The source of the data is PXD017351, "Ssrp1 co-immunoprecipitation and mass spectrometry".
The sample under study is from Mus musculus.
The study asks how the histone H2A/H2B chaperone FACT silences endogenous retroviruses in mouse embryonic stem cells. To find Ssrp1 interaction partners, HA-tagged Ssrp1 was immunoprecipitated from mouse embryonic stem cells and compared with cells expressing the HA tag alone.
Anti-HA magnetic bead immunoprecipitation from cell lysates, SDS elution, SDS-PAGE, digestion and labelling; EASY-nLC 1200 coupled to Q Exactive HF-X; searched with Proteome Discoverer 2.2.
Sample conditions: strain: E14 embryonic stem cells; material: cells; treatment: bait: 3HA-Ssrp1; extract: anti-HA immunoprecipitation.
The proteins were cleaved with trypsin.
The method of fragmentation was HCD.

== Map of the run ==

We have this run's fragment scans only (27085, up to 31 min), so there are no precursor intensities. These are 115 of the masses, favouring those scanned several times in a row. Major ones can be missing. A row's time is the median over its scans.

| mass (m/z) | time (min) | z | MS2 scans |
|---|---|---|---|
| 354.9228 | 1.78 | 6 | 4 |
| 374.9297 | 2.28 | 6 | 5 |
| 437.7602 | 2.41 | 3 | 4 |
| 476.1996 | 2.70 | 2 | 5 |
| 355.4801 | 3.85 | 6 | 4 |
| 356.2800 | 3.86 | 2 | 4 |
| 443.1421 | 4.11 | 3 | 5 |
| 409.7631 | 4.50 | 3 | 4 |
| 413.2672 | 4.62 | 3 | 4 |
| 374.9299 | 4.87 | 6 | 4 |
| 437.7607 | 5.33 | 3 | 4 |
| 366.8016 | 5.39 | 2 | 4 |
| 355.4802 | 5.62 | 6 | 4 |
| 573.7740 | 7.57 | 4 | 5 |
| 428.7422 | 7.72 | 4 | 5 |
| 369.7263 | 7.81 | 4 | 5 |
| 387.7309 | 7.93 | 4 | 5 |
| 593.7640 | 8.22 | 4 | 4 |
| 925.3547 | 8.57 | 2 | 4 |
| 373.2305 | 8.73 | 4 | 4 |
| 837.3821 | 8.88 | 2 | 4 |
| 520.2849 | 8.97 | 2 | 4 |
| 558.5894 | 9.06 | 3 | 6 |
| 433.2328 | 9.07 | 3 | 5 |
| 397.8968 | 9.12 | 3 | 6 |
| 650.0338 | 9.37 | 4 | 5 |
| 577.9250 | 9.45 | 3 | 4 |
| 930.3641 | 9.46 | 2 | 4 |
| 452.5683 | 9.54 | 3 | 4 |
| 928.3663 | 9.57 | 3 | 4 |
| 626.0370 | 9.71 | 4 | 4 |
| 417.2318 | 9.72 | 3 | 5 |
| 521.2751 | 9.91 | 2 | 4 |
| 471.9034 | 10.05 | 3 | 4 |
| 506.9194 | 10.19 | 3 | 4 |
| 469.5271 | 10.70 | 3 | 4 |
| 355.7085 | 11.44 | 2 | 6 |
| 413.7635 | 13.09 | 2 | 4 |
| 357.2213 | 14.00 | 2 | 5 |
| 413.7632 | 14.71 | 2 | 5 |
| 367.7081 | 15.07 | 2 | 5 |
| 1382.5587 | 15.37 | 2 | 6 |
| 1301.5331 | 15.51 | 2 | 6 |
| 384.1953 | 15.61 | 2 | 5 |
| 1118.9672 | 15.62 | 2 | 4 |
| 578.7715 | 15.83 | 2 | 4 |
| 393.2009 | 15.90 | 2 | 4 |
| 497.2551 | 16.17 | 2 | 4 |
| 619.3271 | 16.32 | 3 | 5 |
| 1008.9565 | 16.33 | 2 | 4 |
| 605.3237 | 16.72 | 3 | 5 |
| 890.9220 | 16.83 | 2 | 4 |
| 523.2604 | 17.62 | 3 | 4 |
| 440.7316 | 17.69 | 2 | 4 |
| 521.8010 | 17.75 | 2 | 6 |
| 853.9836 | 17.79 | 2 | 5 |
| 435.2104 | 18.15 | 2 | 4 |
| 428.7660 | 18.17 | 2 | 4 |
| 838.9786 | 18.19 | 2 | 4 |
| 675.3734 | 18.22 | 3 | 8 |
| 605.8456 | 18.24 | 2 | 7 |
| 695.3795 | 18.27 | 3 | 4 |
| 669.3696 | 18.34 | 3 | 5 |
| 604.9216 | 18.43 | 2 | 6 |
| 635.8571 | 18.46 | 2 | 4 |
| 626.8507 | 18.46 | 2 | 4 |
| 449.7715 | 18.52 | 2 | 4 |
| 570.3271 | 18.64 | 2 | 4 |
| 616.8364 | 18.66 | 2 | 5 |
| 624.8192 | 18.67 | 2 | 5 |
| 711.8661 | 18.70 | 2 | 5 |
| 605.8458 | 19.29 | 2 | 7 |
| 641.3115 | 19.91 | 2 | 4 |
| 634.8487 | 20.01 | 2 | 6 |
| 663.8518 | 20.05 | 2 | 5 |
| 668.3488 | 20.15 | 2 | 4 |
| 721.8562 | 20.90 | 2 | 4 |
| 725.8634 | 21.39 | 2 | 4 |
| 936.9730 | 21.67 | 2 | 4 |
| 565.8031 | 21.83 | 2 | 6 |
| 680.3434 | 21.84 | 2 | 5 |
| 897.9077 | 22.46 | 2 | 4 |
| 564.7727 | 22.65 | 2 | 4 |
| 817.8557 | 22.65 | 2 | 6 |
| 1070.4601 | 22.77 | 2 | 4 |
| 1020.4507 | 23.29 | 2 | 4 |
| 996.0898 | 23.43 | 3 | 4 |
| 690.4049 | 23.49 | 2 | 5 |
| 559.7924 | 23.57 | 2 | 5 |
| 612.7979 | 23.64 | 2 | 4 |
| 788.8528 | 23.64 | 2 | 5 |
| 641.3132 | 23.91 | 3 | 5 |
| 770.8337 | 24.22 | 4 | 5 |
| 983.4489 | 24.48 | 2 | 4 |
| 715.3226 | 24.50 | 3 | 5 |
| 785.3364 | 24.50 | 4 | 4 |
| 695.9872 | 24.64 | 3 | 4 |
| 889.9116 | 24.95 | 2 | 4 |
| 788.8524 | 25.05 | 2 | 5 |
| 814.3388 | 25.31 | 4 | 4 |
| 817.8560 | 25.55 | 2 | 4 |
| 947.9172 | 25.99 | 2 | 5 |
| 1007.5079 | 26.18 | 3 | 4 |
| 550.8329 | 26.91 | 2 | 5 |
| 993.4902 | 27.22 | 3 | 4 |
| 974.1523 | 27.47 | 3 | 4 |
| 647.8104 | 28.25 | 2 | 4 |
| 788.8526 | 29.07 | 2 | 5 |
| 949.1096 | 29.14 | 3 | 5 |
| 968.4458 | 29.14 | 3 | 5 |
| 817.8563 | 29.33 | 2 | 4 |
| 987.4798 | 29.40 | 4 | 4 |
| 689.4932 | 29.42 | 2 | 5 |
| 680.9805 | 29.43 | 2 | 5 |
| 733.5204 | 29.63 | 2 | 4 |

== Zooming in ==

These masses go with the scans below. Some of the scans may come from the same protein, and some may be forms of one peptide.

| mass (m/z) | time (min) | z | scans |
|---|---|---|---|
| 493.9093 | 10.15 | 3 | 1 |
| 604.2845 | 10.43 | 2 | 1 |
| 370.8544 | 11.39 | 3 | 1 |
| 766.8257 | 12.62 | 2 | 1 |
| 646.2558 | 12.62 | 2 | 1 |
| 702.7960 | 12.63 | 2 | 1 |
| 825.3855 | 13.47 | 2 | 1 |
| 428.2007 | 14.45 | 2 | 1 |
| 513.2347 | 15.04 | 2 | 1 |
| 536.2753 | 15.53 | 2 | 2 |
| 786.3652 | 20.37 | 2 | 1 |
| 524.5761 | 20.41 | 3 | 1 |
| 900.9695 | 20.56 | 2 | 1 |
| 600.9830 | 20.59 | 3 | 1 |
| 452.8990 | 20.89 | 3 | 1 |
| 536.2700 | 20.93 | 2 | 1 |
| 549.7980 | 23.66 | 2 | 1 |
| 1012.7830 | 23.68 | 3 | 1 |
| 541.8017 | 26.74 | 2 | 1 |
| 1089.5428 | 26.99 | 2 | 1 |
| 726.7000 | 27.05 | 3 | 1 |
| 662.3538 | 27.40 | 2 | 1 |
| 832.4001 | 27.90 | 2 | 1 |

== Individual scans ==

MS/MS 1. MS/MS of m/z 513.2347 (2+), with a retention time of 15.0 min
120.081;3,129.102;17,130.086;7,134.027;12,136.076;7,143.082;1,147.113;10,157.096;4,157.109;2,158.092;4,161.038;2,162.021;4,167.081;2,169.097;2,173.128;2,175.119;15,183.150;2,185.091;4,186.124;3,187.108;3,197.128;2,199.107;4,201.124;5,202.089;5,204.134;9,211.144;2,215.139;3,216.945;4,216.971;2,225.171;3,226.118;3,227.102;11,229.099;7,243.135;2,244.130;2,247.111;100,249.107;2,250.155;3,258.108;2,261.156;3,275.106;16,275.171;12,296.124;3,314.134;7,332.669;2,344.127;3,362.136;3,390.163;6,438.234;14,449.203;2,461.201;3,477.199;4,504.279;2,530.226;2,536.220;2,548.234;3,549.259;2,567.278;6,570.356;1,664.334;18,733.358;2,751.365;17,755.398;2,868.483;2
Matched peaks: 129.102: y1-H2O | 130.086: y1-NH3 | 134.027: a1 | 136.076: Y immonium | 147.113: y1 | 157.096: SP-CO internal | 167.081: SP-H2O internal | 173.128: LS-CO internal | 185.091: SP internal | 186.124: y2-H2O | 187.108: y2-NH3 | 199.107: PE-CO internal | 201.124: LS internal | 204.134: y2 | 227.102: PE internal | 247.111: a2 | 275.106: b2 | 275.171: y3 | 296.124: SPE-H2O internal | 314.134: SPE internal | 332.669: y6++ | 344.127: b3-H2O | 362.136: b3 | 390.163: PEY internal | 438.234: y4 | 461.201: PEYA internal | 477.199: SPEY internal | 567.278: y5 | 664.334: y6 | 751.365: y7
Best candidate: C[+58.0055]LSPEYAGK
Assignment confidence: highly likely, 90%
Source protein: Inner nuclear membrane protein Man1 (Lemd3, Q9WU40)

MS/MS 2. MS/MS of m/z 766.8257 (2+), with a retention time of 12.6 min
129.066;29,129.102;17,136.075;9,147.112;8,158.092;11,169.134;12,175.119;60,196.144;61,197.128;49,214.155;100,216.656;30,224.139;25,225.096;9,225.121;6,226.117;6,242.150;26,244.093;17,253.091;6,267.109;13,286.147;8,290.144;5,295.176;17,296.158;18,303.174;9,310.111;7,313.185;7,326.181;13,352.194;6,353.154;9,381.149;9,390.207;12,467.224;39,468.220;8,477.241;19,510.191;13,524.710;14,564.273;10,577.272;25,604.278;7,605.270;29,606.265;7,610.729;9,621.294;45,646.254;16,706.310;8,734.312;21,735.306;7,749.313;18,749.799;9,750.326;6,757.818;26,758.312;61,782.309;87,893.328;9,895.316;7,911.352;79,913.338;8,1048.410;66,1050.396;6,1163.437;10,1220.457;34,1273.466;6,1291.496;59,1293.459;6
Matched peaks: 129.066: AG internal | 158.092: y1-NH3 | 175.119: y1 | 214.155: a2 | 224.139: b2-H2O | 225.096: DH-CO internal | 225.121: b2-NH3 | 242.150: b2 | 244.093: AGD internal | 253.091: DH internal | 267.109: HE internal | 295.176: b3-H2O | 296.158: b3-NH3 | 303.174: y2 | 313.185: b3 | 352.194: b4-H2O | 381.149: AGDH internal | 390.207: y3 | 467.224: b5-H2O | 477.241: y4 | 524.710: y9++ | 564.273: y5 | 604.278: b6-H2O | 605.270: b6-NH3 | 610.729: y11++ | 621.294: y6 | 646.254: y12++ | 734.312: b7-NH3 | 757.818: p-H2O++ | 758.312: p-NH3++ | 782.309: y7 | 895.316: b8-NH3 | 911.352: y8 | 1048.410: y9 | 1163.437: y10 | 1220.457: y11 | 1291.496: y12
Best candidate: QIAGDHEC[+58.0055]GSSSQR
Assignment confidence: highly likely, 90%
Source protein: Inner nuclear membrane protein Man1 (Lemd3, Q9WU40)

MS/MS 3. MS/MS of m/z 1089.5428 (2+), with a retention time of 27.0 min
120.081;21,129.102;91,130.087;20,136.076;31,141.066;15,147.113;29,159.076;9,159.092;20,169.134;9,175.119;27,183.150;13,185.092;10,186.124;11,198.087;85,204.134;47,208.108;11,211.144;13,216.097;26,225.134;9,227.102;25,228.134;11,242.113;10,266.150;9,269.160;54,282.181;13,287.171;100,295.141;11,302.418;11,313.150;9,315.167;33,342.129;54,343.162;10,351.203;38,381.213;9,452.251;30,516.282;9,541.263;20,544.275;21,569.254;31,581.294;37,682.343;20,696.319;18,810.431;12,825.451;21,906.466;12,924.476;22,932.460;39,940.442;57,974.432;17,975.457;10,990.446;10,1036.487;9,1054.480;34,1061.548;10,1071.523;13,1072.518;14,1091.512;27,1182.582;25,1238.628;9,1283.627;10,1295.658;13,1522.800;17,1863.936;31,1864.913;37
Matched peaks: 120.081: F immonium | 129.102: y1-H2O | 130.087: y1-NH3 | 141.066: b2-H2O | 147.113: y1 | 159.076: b2 | 186.124: y2-H2O | 198.087: b3-H2O | 204.134: y2 | 216.097: b3 | 227.102: PE internal | 228.134: GGL internal | 287.171: a4 | 315.167: b4 | 342.129: PED internal | 343.162: DGGL internal | 351.203: y3 | 452.251: y4 | 541.263: b6 | 569.254: PEDGGL internal | 581.294: y5 | 696.319: y6 | 932.460: y17++ | 940.442: y8 | 1054.480: y9 | 1182.582: y10 | 1238.628: b13 | 1295.658: y11 | 1522.800: y14
Best candidate: GTGVPEDGGLIKNPFDETFGK
Assignment confidence: almost certain, 99%
Source protein: Inner nuclear membrane protein Man1 (Lemd3, Q9WU40)

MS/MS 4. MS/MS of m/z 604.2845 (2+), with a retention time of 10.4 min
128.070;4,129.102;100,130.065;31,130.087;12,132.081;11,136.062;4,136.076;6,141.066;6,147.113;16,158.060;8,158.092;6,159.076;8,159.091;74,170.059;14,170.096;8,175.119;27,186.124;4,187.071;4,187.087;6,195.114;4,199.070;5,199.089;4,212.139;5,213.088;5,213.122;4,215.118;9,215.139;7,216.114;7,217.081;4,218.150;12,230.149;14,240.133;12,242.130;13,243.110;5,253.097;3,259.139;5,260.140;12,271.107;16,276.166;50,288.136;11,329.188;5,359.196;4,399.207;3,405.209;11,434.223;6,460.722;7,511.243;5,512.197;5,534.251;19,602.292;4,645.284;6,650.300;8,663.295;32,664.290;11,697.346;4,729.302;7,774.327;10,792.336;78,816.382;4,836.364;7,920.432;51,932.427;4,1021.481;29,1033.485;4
Matched peaks: 158.092: y1-NH3 | 159.091: W immonium | 175.119: y1 | 212.139: TK-H2O internal | 230.149: TK internal | 259.139: y2-NH3 | 260.140: a2 | 276.166: y2 | 288.136: b2 | 359.196: TKE internal | 399.207: b3-NH3 | 405.209: y3 | 460.722: y7++ | 511.243: y8++ | 534.251: y4 | 645.284: y5-H2O | 663.295: y5 | 774.327: y6-H2O | 792.336: y6 | 920.432: y7 | 1021.481: y8
Best candidate: WTKEEEETR
Assignment confidence: almost certain, 99%
Source protein: Inner nuclear membrane protein Man1 (Lemd3, Q9WU40)

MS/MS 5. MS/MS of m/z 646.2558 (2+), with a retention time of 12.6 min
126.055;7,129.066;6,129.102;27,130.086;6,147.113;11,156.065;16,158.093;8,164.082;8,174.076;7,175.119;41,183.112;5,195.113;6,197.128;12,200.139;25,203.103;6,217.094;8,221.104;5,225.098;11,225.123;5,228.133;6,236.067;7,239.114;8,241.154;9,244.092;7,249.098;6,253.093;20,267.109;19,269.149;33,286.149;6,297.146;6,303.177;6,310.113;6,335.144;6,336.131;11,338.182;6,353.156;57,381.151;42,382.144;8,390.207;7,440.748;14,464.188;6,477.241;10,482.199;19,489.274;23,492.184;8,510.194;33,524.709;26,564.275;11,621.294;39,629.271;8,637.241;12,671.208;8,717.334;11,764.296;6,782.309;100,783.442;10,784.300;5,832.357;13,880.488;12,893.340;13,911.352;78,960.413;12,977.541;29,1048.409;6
Against scan 2, the neutral mass is about 241.14 Da lighter. Shared peaks include that scan's y3, y4, y5, y6, y7, y8, y9 and y9++.
Matched peaks: 129.066: b2 | 158.093: y1-NH3 | 175.119: y1 | 225.098: DH-CO internal | 239.114: HE-CO internal | 244.092: b3 | 249.098: HE-H2O internal | 253.093: DH internal | 267.109: HE internal | 286.149: y2-NH3 | 303.177: y2 | 310.113: GDH internal | 353.156: a4 | 381.151: b4 | 390.207: y3 | 477.241: y4 | 482.199: a5 | 492.184: b5-H2O | 510.194: b5 | 524.709: y9++ | 564.275: y5 | 621.294: y6 | 637.241: p-H2O++ | 671.208: b6 | 764.296: y7-H2O | 782.309: y7 | 893.340: y8-H2O | 911.352: y8 | 1048.409: y9
Best candidate: AGDHEC[+58.0055]GSSSQR
Assignment confidence: highly likely, 90%
Source protein: Inner nuclear membrane protein Man1 (Lemd3, Q9WU40)

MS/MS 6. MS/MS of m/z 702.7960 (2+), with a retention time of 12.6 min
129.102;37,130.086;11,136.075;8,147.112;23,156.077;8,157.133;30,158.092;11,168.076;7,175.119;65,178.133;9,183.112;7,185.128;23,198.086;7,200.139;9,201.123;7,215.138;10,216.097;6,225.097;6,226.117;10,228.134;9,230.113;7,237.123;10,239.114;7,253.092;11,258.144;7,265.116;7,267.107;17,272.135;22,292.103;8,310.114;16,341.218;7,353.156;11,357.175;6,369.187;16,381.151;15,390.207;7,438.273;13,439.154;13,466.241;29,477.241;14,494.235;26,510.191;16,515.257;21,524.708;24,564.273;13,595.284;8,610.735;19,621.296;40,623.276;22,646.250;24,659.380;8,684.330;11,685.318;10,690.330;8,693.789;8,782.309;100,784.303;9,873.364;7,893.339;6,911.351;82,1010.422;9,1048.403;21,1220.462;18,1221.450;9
Against scan 5, the neutral mass is about 113.08 Da heavier. The peaks in common include scan 5's y3, y4, y5, y6, y7, y8, y9 and y9++. Shifted by that mass: that scan's b3 to 357.175 (b4 here), b4 to 494.235 (b5 here), b5 to 623.276 (b6 here).
Matched peaks: 157.133: a2 | 158.092: y1-NH3 | 175.119: y1 | 185.128: b2 | 198.086: SQ-H2O internal | 216.097: SQ internal | 225.097: DH-CO internal | 239.114: HE-CO internal | 253.092: DH internal | 267.107: HE internal | 310.114: GDH internal | 357.175: b4 | 381.151: AGDH internal | 390.207: y3 | 439.154: GDHE internal | 466.241: a5 | 477.241: y4 | 494.235: b5 | 524.708: y9++ | 564.273: y5 | 595.284: a6 | 610.735: y11++ | 621.296: y6 | 623.276: b6 | 646.250: y12++ | 693.789: p-H2O++ | 782.309: y7 | 893.339: y8-H2O | 911.351: y8 | 1048.403: y9 | 1220.462: y11
Best candidate: IAGDHEC[+58.0055]GSSSQR
Assignment confidence: highly likely, 90%
Source protein: Inner nuclear membrane protein Man1 (Lemd3, Q9WU40)

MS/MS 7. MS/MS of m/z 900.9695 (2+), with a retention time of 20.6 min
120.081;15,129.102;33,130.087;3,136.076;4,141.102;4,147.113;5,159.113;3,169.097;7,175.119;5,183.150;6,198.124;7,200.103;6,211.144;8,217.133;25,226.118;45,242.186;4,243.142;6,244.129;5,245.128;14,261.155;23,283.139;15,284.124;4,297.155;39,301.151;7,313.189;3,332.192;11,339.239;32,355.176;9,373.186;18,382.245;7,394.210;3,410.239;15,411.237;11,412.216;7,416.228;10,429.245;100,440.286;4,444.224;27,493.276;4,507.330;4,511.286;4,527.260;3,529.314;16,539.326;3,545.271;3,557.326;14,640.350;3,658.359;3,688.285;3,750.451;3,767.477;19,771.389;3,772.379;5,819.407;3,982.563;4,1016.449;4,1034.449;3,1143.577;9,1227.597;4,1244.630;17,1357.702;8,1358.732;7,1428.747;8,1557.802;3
Matched peaks: 120.081: F immonium | 129.102: y1-H2O | 130.087: y1-NH3 | 141.102: PA-CO internal | 147.113: y1 | 169.097: PA internal | 183.150: PL-CO internal | 198.124: PQ-CO internal | 200.103: QA internal | 211.144: PL internal | 217.133: a2 | 226.118: PQ internal | 242.186: LK internal | 244.129: y2-NH3 | 245.128: b2 | 261.155: y2 | 283.139: PAN internal | 297.155: PQA internal | 313.189: QAL internal | 332.192: y3 | 339.239: PLK internal | 355.176: b3-H2O | 373.186: b3 | 410.239: PQAL internal | 411.237: y4-H2O | 412.216: y4-NH3 | 416.228: a4 | 429.245: y4 | 440.286: TPLK internal | 444.224: b4 | 507.330: PLKPA internal | 511.286: PQALT internal | 640.350: b6-H2O | 658.359: b6 | 750.451: y7-NH3 | 767.477: y7 | 819.407: b15-NH3++ | 982.563: y9 | 1016.449: b9-H2O | 1143.577: y10 | 1227.597: y11-NH3 | 1244.630: y11 | 1357.702: y12 | 1428.747: y13
Best candidate: FPQALTC[+58.0055]NTPLKPANK
Assignment confidence: highly likely, 90%
Source protein: Inner nuclear membrane protein Man1 (Lemd3, Q9WU40)

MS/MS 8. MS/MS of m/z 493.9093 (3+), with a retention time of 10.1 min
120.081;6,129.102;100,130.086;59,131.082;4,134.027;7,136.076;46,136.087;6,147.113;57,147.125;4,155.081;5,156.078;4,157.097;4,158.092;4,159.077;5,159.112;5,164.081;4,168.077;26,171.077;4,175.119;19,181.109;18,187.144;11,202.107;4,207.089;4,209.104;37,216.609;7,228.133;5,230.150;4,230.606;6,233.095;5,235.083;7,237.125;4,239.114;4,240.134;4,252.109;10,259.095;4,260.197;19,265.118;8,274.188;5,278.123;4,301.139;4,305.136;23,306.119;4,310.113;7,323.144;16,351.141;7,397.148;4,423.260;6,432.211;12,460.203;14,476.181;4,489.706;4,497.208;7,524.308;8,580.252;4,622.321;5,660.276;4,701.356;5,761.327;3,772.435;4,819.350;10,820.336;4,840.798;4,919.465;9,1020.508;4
Matched peaks: 129.102: y1-H2O | 130.086: y1-NH3 | 131.082: TG-CO internal | 136.076: Y immonium | 147.113: y1 | 159.077: TG internal | 181.109: a2 | 209.104: b2 | 230.606: b4++ | 237.125: TY-CO internal | 239.114: HT internal | 252.109: NH internal | 260.197: y2 | 265.118: TY internal | 305.136: b3-H2O | 306.119: b3-NH3 | 323.144: b3 | 423.260: y3 | 432.211: a4 | 460.203: b4 | 524.308: y4 | 819.350: b8 | 919.465: y8 | 1020.508: y9
Best candidate: HANHTGSNHTYLK
Assignment confidence: almost certain, 99%
Source protein: Inner nuclear membrane protein Man1 (Lemd3, Q9WU40)

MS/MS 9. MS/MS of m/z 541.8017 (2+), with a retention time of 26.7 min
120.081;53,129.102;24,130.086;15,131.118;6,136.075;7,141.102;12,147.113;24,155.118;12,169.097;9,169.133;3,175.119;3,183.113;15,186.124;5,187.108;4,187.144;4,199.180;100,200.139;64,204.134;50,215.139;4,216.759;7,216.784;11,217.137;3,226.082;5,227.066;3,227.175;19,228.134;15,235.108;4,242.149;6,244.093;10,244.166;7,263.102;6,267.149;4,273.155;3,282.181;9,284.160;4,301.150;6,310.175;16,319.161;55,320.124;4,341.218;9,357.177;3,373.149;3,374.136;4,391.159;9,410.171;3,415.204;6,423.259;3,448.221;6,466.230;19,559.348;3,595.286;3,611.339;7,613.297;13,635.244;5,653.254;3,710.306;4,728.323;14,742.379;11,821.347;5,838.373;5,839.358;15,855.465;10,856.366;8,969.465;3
Matched peaks: 129.102: y1-H2O | 130.086: y1-NH3 | 136.075: Y immonium | 147.113: y1 | 200.139: a2 | 228.134: b2 | 310.175: y2 | 320.124: MST internal | 341.218: b3 | 423.259: y3 | 611.339: y5 | 742.379: y6 | 855.465: y7
Best candidate: NLLMSTLYK
Assignment confidence: almost certain, 99%
Source protein: Inner nuclear membrane protein Man1 (Lemd3, Q9WU40)

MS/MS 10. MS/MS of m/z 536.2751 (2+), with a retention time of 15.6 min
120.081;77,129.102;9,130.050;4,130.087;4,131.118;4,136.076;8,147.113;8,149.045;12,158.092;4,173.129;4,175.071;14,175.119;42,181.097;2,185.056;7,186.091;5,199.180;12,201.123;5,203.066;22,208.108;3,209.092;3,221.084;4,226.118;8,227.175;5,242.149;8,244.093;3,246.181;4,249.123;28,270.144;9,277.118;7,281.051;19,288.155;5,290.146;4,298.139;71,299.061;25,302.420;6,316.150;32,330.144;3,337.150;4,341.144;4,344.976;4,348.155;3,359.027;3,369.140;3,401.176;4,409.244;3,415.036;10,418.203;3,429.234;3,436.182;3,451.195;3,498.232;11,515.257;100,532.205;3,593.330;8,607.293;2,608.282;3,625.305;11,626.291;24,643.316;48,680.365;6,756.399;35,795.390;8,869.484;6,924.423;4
Matched peaks: 158.092: y1-NH3 | 173.129: SL-CO internal | 175.071: a2 | 175.119: y1 | 185.056: b2-H2O | 199.180: LI-CO internal | 201.123: SL internal | 203.066: b2 | 226.118: QP internal | 227.175: LI internal | 242.149: IQ internal | 244.093: QD internal | 288.155: a3 | 290.146: y2 | 298.139: b3-H2O | 316.150: b3 | 341.144: PQD internal | 401.176: y3-NH3 | 418.203: y3 | 429.234: b4 | 498.232: y4-NH3 | 515.257: y4 | 625.305: y5-H2O | 626.291: y5-NH3 | 643.316: y5 | 756.399: y6 | 869.484: y7
Best candidate: DSLIQPQDR
Assignment confidence: almost certain, 99%
Source protein: Inner nuclear membrane protein Man1 (Lemd3, Q9WU40)

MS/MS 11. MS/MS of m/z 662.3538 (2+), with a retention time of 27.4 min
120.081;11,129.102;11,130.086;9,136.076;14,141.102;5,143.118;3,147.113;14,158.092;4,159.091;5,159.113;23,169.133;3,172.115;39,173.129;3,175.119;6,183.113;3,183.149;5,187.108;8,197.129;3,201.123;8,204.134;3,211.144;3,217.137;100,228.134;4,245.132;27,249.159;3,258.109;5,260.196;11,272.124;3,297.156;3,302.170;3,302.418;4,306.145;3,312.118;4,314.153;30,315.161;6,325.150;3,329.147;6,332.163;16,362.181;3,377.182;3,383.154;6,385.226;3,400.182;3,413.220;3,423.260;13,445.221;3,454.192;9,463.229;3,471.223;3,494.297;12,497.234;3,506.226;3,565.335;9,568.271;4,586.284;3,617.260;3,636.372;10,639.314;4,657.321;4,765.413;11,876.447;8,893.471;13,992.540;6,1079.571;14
Matched peaks: 129.102: y1-H2O | 130.086: y1-NH3 | 136.076: Y immonium | 147.113: y1 | 159.113: SV-CO internal | 173.129: LS-CO internal | 183.113: LS-H2O internal | 187.108: SV internal | 201.123: LS internal | 217.137: a2 | 228.134: VQ internal | 245.132: b2 | 258.109: QE internal | 260.196: y2 | 272.124: EAA internal | 306.145: AAY internal | 314.153: b3-H2O | 329.147: QEA internal | 332.163: b3 | 377.182: AAAY internal | 400.182: QEAA internal | 413.220: b4-H2O | 423.260: y3 | 494.297: y4 | 565.335: y5 | 636.372: y6 | 765.413: y7 | 876.447: y8-NH3 | 893.471: y8 | 992.540: y9 | 1079.571: y10
Best candidate: MLSVQEAAAYLK
Assignment confidence: almost certain, 99%
Source protein: Inner nuclear membrane protein Man1 (Lemd3, Q9WU40)

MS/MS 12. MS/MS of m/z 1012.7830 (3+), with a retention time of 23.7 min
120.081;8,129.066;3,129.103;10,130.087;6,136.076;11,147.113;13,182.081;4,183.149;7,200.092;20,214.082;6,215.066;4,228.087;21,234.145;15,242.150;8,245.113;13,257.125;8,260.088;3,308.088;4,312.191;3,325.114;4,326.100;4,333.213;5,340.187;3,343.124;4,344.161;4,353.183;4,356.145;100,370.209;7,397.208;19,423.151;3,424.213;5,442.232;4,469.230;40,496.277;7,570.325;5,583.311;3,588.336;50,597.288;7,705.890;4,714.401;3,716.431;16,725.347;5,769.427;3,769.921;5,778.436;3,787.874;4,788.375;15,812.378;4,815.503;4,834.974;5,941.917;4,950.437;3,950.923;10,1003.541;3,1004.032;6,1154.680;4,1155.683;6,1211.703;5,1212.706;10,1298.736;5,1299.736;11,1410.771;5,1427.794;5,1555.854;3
Matched peaks: -
Best candidate: no peptide assigned

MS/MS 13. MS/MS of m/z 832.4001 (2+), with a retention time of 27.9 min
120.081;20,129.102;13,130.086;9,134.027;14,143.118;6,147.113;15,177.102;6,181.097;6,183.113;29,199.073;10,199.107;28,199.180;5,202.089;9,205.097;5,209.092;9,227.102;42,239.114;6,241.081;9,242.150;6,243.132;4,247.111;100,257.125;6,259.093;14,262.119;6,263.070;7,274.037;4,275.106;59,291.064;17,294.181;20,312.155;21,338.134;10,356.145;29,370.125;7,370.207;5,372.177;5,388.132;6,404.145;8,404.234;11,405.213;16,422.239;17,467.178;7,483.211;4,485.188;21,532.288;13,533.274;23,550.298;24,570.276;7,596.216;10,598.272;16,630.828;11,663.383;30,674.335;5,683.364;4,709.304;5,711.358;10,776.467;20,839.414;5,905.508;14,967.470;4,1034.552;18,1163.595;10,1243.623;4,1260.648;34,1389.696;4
Matched peaks: 120.081: F immonium | 129.102: y1-H2O | 130.086: y1-NH3 | 147.113: y1 | 199.107: EP-CO internal | 209.092: EP-H2O internal | 227.102: EP internal | 241.081: EE-H2O internal | 242.150: LQ internal | 243.132: EL internal | 247.111: a2 | 257.125: QQ internal | 259.093: EE internal | 263.070: C[+58.0055]E-CO internal | 275.106: b2 | 291.064: C[+58.0055]E internal | 294.181: y2 | 338.134: EPE-H2O internal | 356.145: EPE internal | 370.125: EEE-H2O internal | 370.207: LQQ internal | 372.177: EEL internal | 388.132: EEE internal | 404.145: b3 | 405.213: y3-NH3 | 422.239: y3 | 485.188: EPEE internal | 532.288: y4-H2O | 533.274: y4-NH3 | 550.298: y4 | 598.272: PEEEL internal | 630.828: y10++ | 663.383: y5 | 711.358: PEEELL internal | 776.467: y6 | 905.508: y7 | 1034.552: y8 | 1163.595: y9 | 1243.623: y10-NH3 | 1260.648: y10 | 1389.696: y11
Best candidate: LC[+58.0055]EPEEELLQQFK
Assignment confidence: highly likely, 90%
Source protein: Inner nuclear membrane protein Man1 (Lemd3, Q9WU40)

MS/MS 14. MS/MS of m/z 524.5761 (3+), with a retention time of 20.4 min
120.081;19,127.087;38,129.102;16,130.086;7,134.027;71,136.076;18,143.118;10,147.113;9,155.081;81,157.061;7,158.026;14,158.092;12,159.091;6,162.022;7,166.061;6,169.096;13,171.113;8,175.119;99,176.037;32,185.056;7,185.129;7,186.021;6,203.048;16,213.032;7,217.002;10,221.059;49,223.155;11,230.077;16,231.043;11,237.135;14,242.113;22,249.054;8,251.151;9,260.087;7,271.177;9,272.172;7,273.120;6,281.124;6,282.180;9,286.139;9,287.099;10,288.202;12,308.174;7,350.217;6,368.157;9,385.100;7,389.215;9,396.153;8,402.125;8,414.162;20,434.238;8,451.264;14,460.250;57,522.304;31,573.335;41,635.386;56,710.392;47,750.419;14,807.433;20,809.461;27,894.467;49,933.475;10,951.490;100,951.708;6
Matched peaks: 134.027: a1 | 158.092: y1-NH3 | 175.119: y1 | 221.059: a2 | 231.043: b2-H2O | 249.054: b2 | 273.120: y2-NH3 | 286.139: DGI internal | 287.099: NDG internal | 350.217: IVH internal | 389.215: y3 | 402.125: DNDG internal | 460.250: y4 | 573.335: y5 | 710.392: y6 | 809.461: y7
Best candidate: C[+58.0055]SDNDGIVHIAVDR
Assignment confidence: highly likely, 90%
Source protein: Inner nuclear membrane protein Man1 (Lemd3, Q9WU40)

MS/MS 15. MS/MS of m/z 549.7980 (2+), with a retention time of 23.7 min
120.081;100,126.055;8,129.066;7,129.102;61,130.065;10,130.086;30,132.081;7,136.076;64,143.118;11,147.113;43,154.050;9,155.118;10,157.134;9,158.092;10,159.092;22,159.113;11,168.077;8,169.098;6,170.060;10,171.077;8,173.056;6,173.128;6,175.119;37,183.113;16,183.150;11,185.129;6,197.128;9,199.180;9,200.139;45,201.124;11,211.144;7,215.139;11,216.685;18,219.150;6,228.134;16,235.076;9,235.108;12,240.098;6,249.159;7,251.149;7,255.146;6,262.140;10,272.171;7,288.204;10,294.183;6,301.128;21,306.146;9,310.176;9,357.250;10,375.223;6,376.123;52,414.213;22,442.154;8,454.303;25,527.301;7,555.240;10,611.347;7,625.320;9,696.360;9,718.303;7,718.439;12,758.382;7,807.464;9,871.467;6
Against scan 9, this peptide measures about 15.99 Da heavier. Shared peaks include scan 9's b2, y1, y2 and y5. Moved by the same mass: scan 9's y6 to 758.382, y7 to 871.467.
Matched peaks: 129.102: y1-H2O | 130.086: y1-NH3 | 136.076: Y immonium | 147.113: y1 | 200.139: a2 | 228.134: b2 | 310.176: y2 | 611.347: y5 | 758.382: y6 | 807.464: y7-CH4SO | 871.467: y7
Best candidate: NLLM(ox)STLYK
Assignment confidence: almost certain, 99%
Source protein: Inner nuclear membrane protein Man1 (Lemd3, Q9WU40)

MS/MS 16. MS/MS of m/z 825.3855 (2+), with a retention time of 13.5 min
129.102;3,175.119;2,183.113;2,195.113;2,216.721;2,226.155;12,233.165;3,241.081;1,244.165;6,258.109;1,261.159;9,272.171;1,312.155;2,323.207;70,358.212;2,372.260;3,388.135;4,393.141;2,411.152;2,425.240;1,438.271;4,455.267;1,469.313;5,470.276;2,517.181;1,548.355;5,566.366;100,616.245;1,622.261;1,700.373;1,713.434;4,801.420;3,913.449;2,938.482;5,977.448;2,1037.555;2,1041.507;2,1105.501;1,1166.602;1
Matched peaks: 175.119: y1 | 241.081: b2-NH3 | 258.109: b2 | 622.261: y5 | 913.449: y10-CH4SO | 977.448: y10 | 1041.507: y11-CH4SO | 1105.501: y11
Best candidate: QETSVQGGGALAM(ox)NDR
Assignment confidence: highly likely, 90%
Source protein: Inner nuclear membrane protein Man1 (Lemd3, Q9WU40)

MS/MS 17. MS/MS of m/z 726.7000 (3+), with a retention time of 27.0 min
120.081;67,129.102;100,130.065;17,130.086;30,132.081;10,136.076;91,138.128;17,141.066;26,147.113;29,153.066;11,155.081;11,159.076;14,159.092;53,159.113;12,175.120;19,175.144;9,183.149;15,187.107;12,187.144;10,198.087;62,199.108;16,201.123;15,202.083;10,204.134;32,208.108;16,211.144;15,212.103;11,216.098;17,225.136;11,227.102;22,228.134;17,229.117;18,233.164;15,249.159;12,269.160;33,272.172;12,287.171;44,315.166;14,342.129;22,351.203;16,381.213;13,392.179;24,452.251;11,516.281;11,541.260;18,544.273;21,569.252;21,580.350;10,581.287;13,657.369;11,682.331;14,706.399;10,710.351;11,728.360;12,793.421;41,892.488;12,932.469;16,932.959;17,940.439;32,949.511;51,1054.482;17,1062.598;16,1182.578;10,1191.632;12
The same neutral mass as scan 3, in a different charge state and at about the same time. Shared peaks include scan 3's y1, y2, y3, y4, y5, y8, y9 and y10.
Matched peaks: 120.081: F immonium | 129.102: y1-H2O | 130.086: y1-NH3 | 141.066: b2-H2O | 147.113: y1 | 159.076: b2 | 187.107: y2-NH3 | 198.087: b3-H2O | 204.134: y2 | 216.098: b3 | 228.134: GGL internal | 287.171: a4 | 315.166: b4 | 342.129: PED internal | 351.203: y3 | 452.251: y4 | 541.260: b6 | 569.252: PEDGGL internal | 581.287: y5 | 940.439: y8 | 1054.482: y9 | 1182.578: y10
Best candidate: GTGVPEDGGLIKNPFDETFGK
Assignment confidence: almost certain, 98%
Source protein: Inner nuclear membrane protein Man1 (Lemd3, Q9WU40)

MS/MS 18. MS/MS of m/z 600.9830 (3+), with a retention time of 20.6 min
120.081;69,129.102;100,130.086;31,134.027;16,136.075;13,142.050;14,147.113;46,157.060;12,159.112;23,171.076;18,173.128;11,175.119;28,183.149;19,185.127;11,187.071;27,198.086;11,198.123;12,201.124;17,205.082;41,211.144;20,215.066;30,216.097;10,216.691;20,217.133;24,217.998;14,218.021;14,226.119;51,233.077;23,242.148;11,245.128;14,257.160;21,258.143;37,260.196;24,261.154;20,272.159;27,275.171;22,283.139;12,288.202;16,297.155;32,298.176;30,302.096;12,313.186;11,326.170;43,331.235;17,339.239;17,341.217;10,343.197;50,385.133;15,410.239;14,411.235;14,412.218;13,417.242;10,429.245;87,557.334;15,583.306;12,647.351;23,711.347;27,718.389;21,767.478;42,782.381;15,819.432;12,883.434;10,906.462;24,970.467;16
Same neutral mass as scan 7, in a different charge state and at about the same time. Shared peaks include scan 7's b2, y1, y2, y4 and y7.
Matched peaks: 120.081: F immonium | 129.102: y1-H2O | 130.086: y1-NH3 | 147.113: y1 | 217.133: a2 | 245.128: b2 | 261.154: y2 | 283.139: PAN internal | 297.155: PQA internal | 313.186: QAL internal | 339.239: PLK internal | 410.239: PQAL internal | 411.235: y4-H2O | 412.218: y4-NH3 | 429.245: y4 | 557.334: y5 | 767.478: y7
Best candidate: FPQALTC[+58.0055]NTPLKPANK
Assignment confidence: highly likely, 90%
Source protein: Inner nuclear membrane protein Man1 (Lemd3, Q9WU40)

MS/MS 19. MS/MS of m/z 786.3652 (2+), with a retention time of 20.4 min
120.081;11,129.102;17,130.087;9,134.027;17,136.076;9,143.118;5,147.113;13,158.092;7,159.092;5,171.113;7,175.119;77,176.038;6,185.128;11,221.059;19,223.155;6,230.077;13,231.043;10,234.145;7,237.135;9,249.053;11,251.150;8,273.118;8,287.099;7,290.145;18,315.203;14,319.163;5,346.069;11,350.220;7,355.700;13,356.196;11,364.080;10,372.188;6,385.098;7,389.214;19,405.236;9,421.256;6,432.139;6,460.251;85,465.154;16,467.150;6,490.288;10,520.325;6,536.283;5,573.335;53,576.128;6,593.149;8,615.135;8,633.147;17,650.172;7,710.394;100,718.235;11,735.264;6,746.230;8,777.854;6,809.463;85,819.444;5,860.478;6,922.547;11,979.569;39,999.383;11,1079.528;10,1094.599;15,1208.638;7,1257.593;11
Same neutral mass as scan 14, at another charge and at about the same time. Recurring here: that scan's b2, y1, y3, y4, y5, y6 and y7.
Matched peaks: 134.027: a1 | 143.118: GI-CO internal | 158.092: y1-NH3 | 171.113: GI internal | 175.119: y1 | 185.128: IA internal | 221.059: a2 | 223.155: HI-CO internal | 230.077: DN internal | 231.043: b2-H2O | 237.135: VH internal | 249.053: b2 | 251.150: HI internal | 273.118: y2-NH3 | 287.099: NDG internal | 290.145: y2 | 346.069: b3-H2O | 350.220: IVH internal | 364.080: b3 | 372.188: y3-NH3 | 389.214: y3 | 405.236: y7++ | 421.256: VHIA internal | 432.139: SDND internal | 460.251: y4 | 490.288: y9++ | 573.335: y5 | 576.128: b5-NH3 | 593.149: b5 | 633.147: b6-NH3 | 650.172: b6 | 710.394: y6 | 746.230: b7-NH3 | 809.463: y7 | 922.547: y8 | 979.569: y9 | 999.383: b9 | 1094.599: y10 | 1208.638: y11
Best candidate: C[+58.0055]SDNDGIVHIAVDR
Assignment confidence: highly likely, 90%
Source protein: Inner nuclear membrane protein Man1 (Lemd3, Q9WU40)

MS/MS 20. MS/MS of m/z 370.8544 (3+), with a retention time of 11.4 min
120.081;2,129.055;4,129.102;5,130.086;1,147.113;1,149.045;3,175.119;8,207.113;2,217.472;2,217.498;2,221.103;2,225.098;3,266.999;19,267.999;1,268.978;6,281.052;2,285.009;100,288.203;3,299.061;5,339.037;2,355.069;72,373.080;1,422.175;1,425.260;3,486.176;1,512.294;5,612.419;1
Matched peaks: 175.119: y1 | 221.103: b2-CH4SO | 288.203: y2 | 422.175: b4-CH4SO | 425.260: y3 | 486.176: b4 | 512.294: y4
Best candidate: HM(ox)NSLSHLR
Assignment confidence: highly likely, 90%
Source protein: Inner nuclear membrane protein Man1 (Lemd3, Q9WU40)

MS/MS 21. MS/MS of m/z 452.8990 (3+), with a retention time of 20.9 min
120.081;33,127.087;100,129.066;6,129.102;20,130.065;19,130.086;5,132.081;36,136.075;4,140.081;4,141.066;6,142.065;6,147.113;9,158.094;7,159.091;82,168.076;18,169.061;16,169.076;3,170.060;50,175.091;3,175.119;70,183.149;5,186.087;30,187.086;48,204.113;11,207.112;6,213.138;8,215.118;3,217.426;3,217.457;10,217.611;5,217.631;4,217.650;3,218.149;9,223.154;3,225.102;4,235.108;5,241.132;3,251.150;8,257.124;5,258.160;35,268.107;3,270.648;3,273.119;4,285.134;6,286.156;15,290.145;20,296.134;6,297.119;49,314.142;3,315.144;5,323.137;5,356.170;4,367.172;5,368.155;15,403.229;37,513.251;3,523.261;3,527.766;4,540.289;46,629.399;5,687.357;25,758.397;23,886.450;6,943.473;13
Matched peaks: 120.081: F immonium | 158.094: y1-NH3 | 159.091: W immonium | 175.119: y1 | 186.087: QG internal | 223.154: HL-CO internal | 251.150: HL internal | 257.124: GQA internal | 258.160: a2 | 270.648: y4++ | 273.119: y2-NH3 | 285.134: FH internal | 286.156: b2 | 290.145: y2 | 315.144: WQ internal | 356.170: AFH internal | 403.229: y3 | 523.261: y4-NH3 | 540.289: y4 | 687.357: y5 | 758.397: y6 | 886.450: y7 | 943.473: y8
Best candidate: VWQGQAFHLDR
Assignment confidence: almost certain, 98%
Source protein: Inner nuclear membrane protein Man1 (Lemd3, Q9WU40)

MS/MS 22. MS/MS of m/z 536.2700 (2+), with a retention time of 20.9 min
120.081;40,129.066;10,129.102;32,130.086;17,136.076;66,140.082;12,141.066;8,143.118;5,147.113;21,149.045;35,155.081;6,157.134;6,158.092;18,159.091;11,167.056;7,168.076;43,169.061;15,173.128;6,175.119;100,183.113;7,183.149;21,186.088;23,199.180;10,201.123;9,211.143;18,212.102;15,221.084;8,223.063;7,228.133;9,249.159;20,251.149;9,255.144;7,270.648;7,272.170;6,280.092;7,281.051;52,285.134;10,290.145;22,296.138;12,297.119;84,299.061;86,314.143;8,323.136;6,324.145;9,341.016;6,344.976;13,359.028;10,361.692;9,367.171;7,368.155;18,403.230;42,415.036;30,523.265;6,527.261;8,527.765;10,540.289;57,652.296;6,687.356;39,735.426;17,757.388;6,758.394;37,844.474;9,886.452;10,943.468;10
Compared with scan 21, this peptide measures about 285.15 Da lighter. Recurring here: scan 21's y2, y3, y4, y4++, y5, y6, y7 and y8.
Matched peaks: 120.081: F immonium | 158.092: a2 | 168.076: b2-H2O | 169.061: b2-NH3 | 175.119: y1 | 186.088: b2 | 251.149: HL internal | 270.648: y4++ | 285.134: FH internal | 290.145: y2 | 296.138: b3-H2O | 297.119: b3-NH3 | 314.143: b3 | 367.171: b4-H2O | 368.155: b4-NH3 | 403.230: y3 | 523.265: y4-NH3 | 527.261: p-H2O++ | 527.765: p-H2O++ isotope | 540.289: y4 | 687.356: y5 | 758.394: y6 | 886.452: y7 | 943.468: y8
Best candidate: QGQAFHLDR
Assignment confidence: almost certain, 99%
Source protein: Inner nuclear membrane protein Man1 (Lemd3, Q9WU40)

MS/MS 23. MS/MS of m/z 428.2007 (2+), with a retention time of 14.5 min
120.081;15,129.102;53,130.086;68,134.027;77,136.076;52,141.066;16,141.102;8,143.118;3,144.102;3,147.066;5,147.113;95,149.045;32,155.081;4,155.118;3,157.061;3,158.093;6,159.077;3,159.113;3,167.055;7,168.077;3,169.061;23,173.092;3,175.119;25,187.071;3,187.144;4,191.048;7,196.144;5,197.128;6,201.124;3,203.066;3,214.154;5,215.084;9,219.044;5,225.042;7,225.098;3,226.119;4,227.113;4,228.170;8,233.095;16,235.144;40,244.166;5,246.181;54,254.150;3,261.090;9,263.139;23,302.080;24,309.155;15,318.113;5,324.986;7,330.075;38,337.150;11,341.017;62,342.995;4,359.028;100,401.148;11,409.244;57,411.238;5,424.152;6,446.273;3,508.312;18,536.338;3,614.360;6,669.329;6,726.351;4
Matched peaks: 129.102: y1-H2O | 130.086: y1-NH3 | 136.076: Y immonium | 147.113: y1 | 159.077: a2 | 169.061: b2-H2O | 187.071: b2 | 228.170: y2-H2O | 246.181: y2 | 318.113: GC[+58.0055]V internal | 330.075: b3-H2O | 409.244: y3 | 424.152: C[+58.0055]VY internal | 508.312: y4 | 669.329: y5 | 726.351: y6
Best candidate: EGC[+58.0055]VYVK
Assignment confidence: highly likely, 90%
Source protein: Inner nuclear membrane protein Man1 (Lemd3, Q9WU40)

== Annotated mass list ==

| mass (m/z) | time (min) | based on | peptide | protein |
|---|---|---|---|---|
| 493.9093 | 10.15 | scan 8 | HANHTGSNHTYLK | Lemd3 |
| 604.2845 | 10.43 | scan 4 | WTKEEEETR | Lemd3 |
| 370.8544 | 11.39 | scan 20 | HM(ox)NSLSHLR | Lemd3 |
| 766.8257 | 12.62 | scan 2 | QIAGDHEC[+58.0055]GSSSQR | Lemd3 |
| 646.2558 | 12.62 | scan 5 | AGDHEC[+58.0055]GSSSQR | Lemd3 |
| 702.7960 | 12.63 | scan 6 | IAGDHEC[+58.0055]GSSSQR | Lemd3 |
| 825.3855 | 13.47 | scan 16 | QETSVQGGGALAM(ox)NDR | Lemd3 |
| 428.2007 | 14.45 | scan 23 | EGC[+58.0055]VYVK | Lemd3 |
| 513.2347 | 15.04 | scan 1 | C[+58.0055]LSPEYAGK | Lemd3 |
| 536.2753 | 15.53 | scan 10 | DSLIQPQDR | Lemd3 |
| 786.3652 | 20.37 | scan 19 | C[+58.0055]SDNDGIVHIAVDR | Lemd3 |
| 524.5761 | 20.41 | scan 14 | C[+58.0055]SDNDGIVHIAVDR | Lemd3 |
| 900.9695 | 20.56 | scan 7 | FPQALTC[+58.0055]NTPLKPANK | Lemd3 |
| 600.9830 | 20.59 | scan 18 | FPQALTC[+58.0055]NTPLKPANK | Lemd3 |
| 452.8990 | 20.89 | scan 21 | VWQGQAFHLDR | Lemd3 |
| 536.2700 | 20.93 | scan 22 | QGQAFHLDR | Lemd3 |
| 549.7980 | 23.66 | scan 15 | NLLM(ox)STLYK | Lemd3 |
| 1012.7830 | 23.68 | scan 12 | unknown | - |
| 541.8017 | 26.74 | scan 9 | NLLMSTLYK | Lemd3 |
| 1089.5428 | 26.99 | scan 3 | GTGVPEDGGLIKNPFDETFGK | Lemd3 |
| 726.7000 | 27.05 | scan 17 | GTGVPEDGGLIKNPFDETFGK | Lemd3 |
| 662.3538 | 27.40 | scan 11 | MLSVQEAAAYLK | Lemd3 |
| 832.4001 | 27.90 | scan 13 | LC[+58.0055]EPEEELLQQFK | Lemd3 |

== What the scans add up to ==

- Scans 1, 2, 3, 4, 5, 6, 7, 8, 9, 10, 11, 13, 14, 15, 16, 17, 18, 19, 20, 21, 22 and 23: 18 peptides of Inner nuclear membrane protein Man1 (Lemd3, Q9WU40). These scans cover residues 313-328, 437-449, 457-469, 508-528, 535-543, 550-575, 666-674, 711-719, 774-784, 824-837, 841-856 and 885-909 of its 921 residues.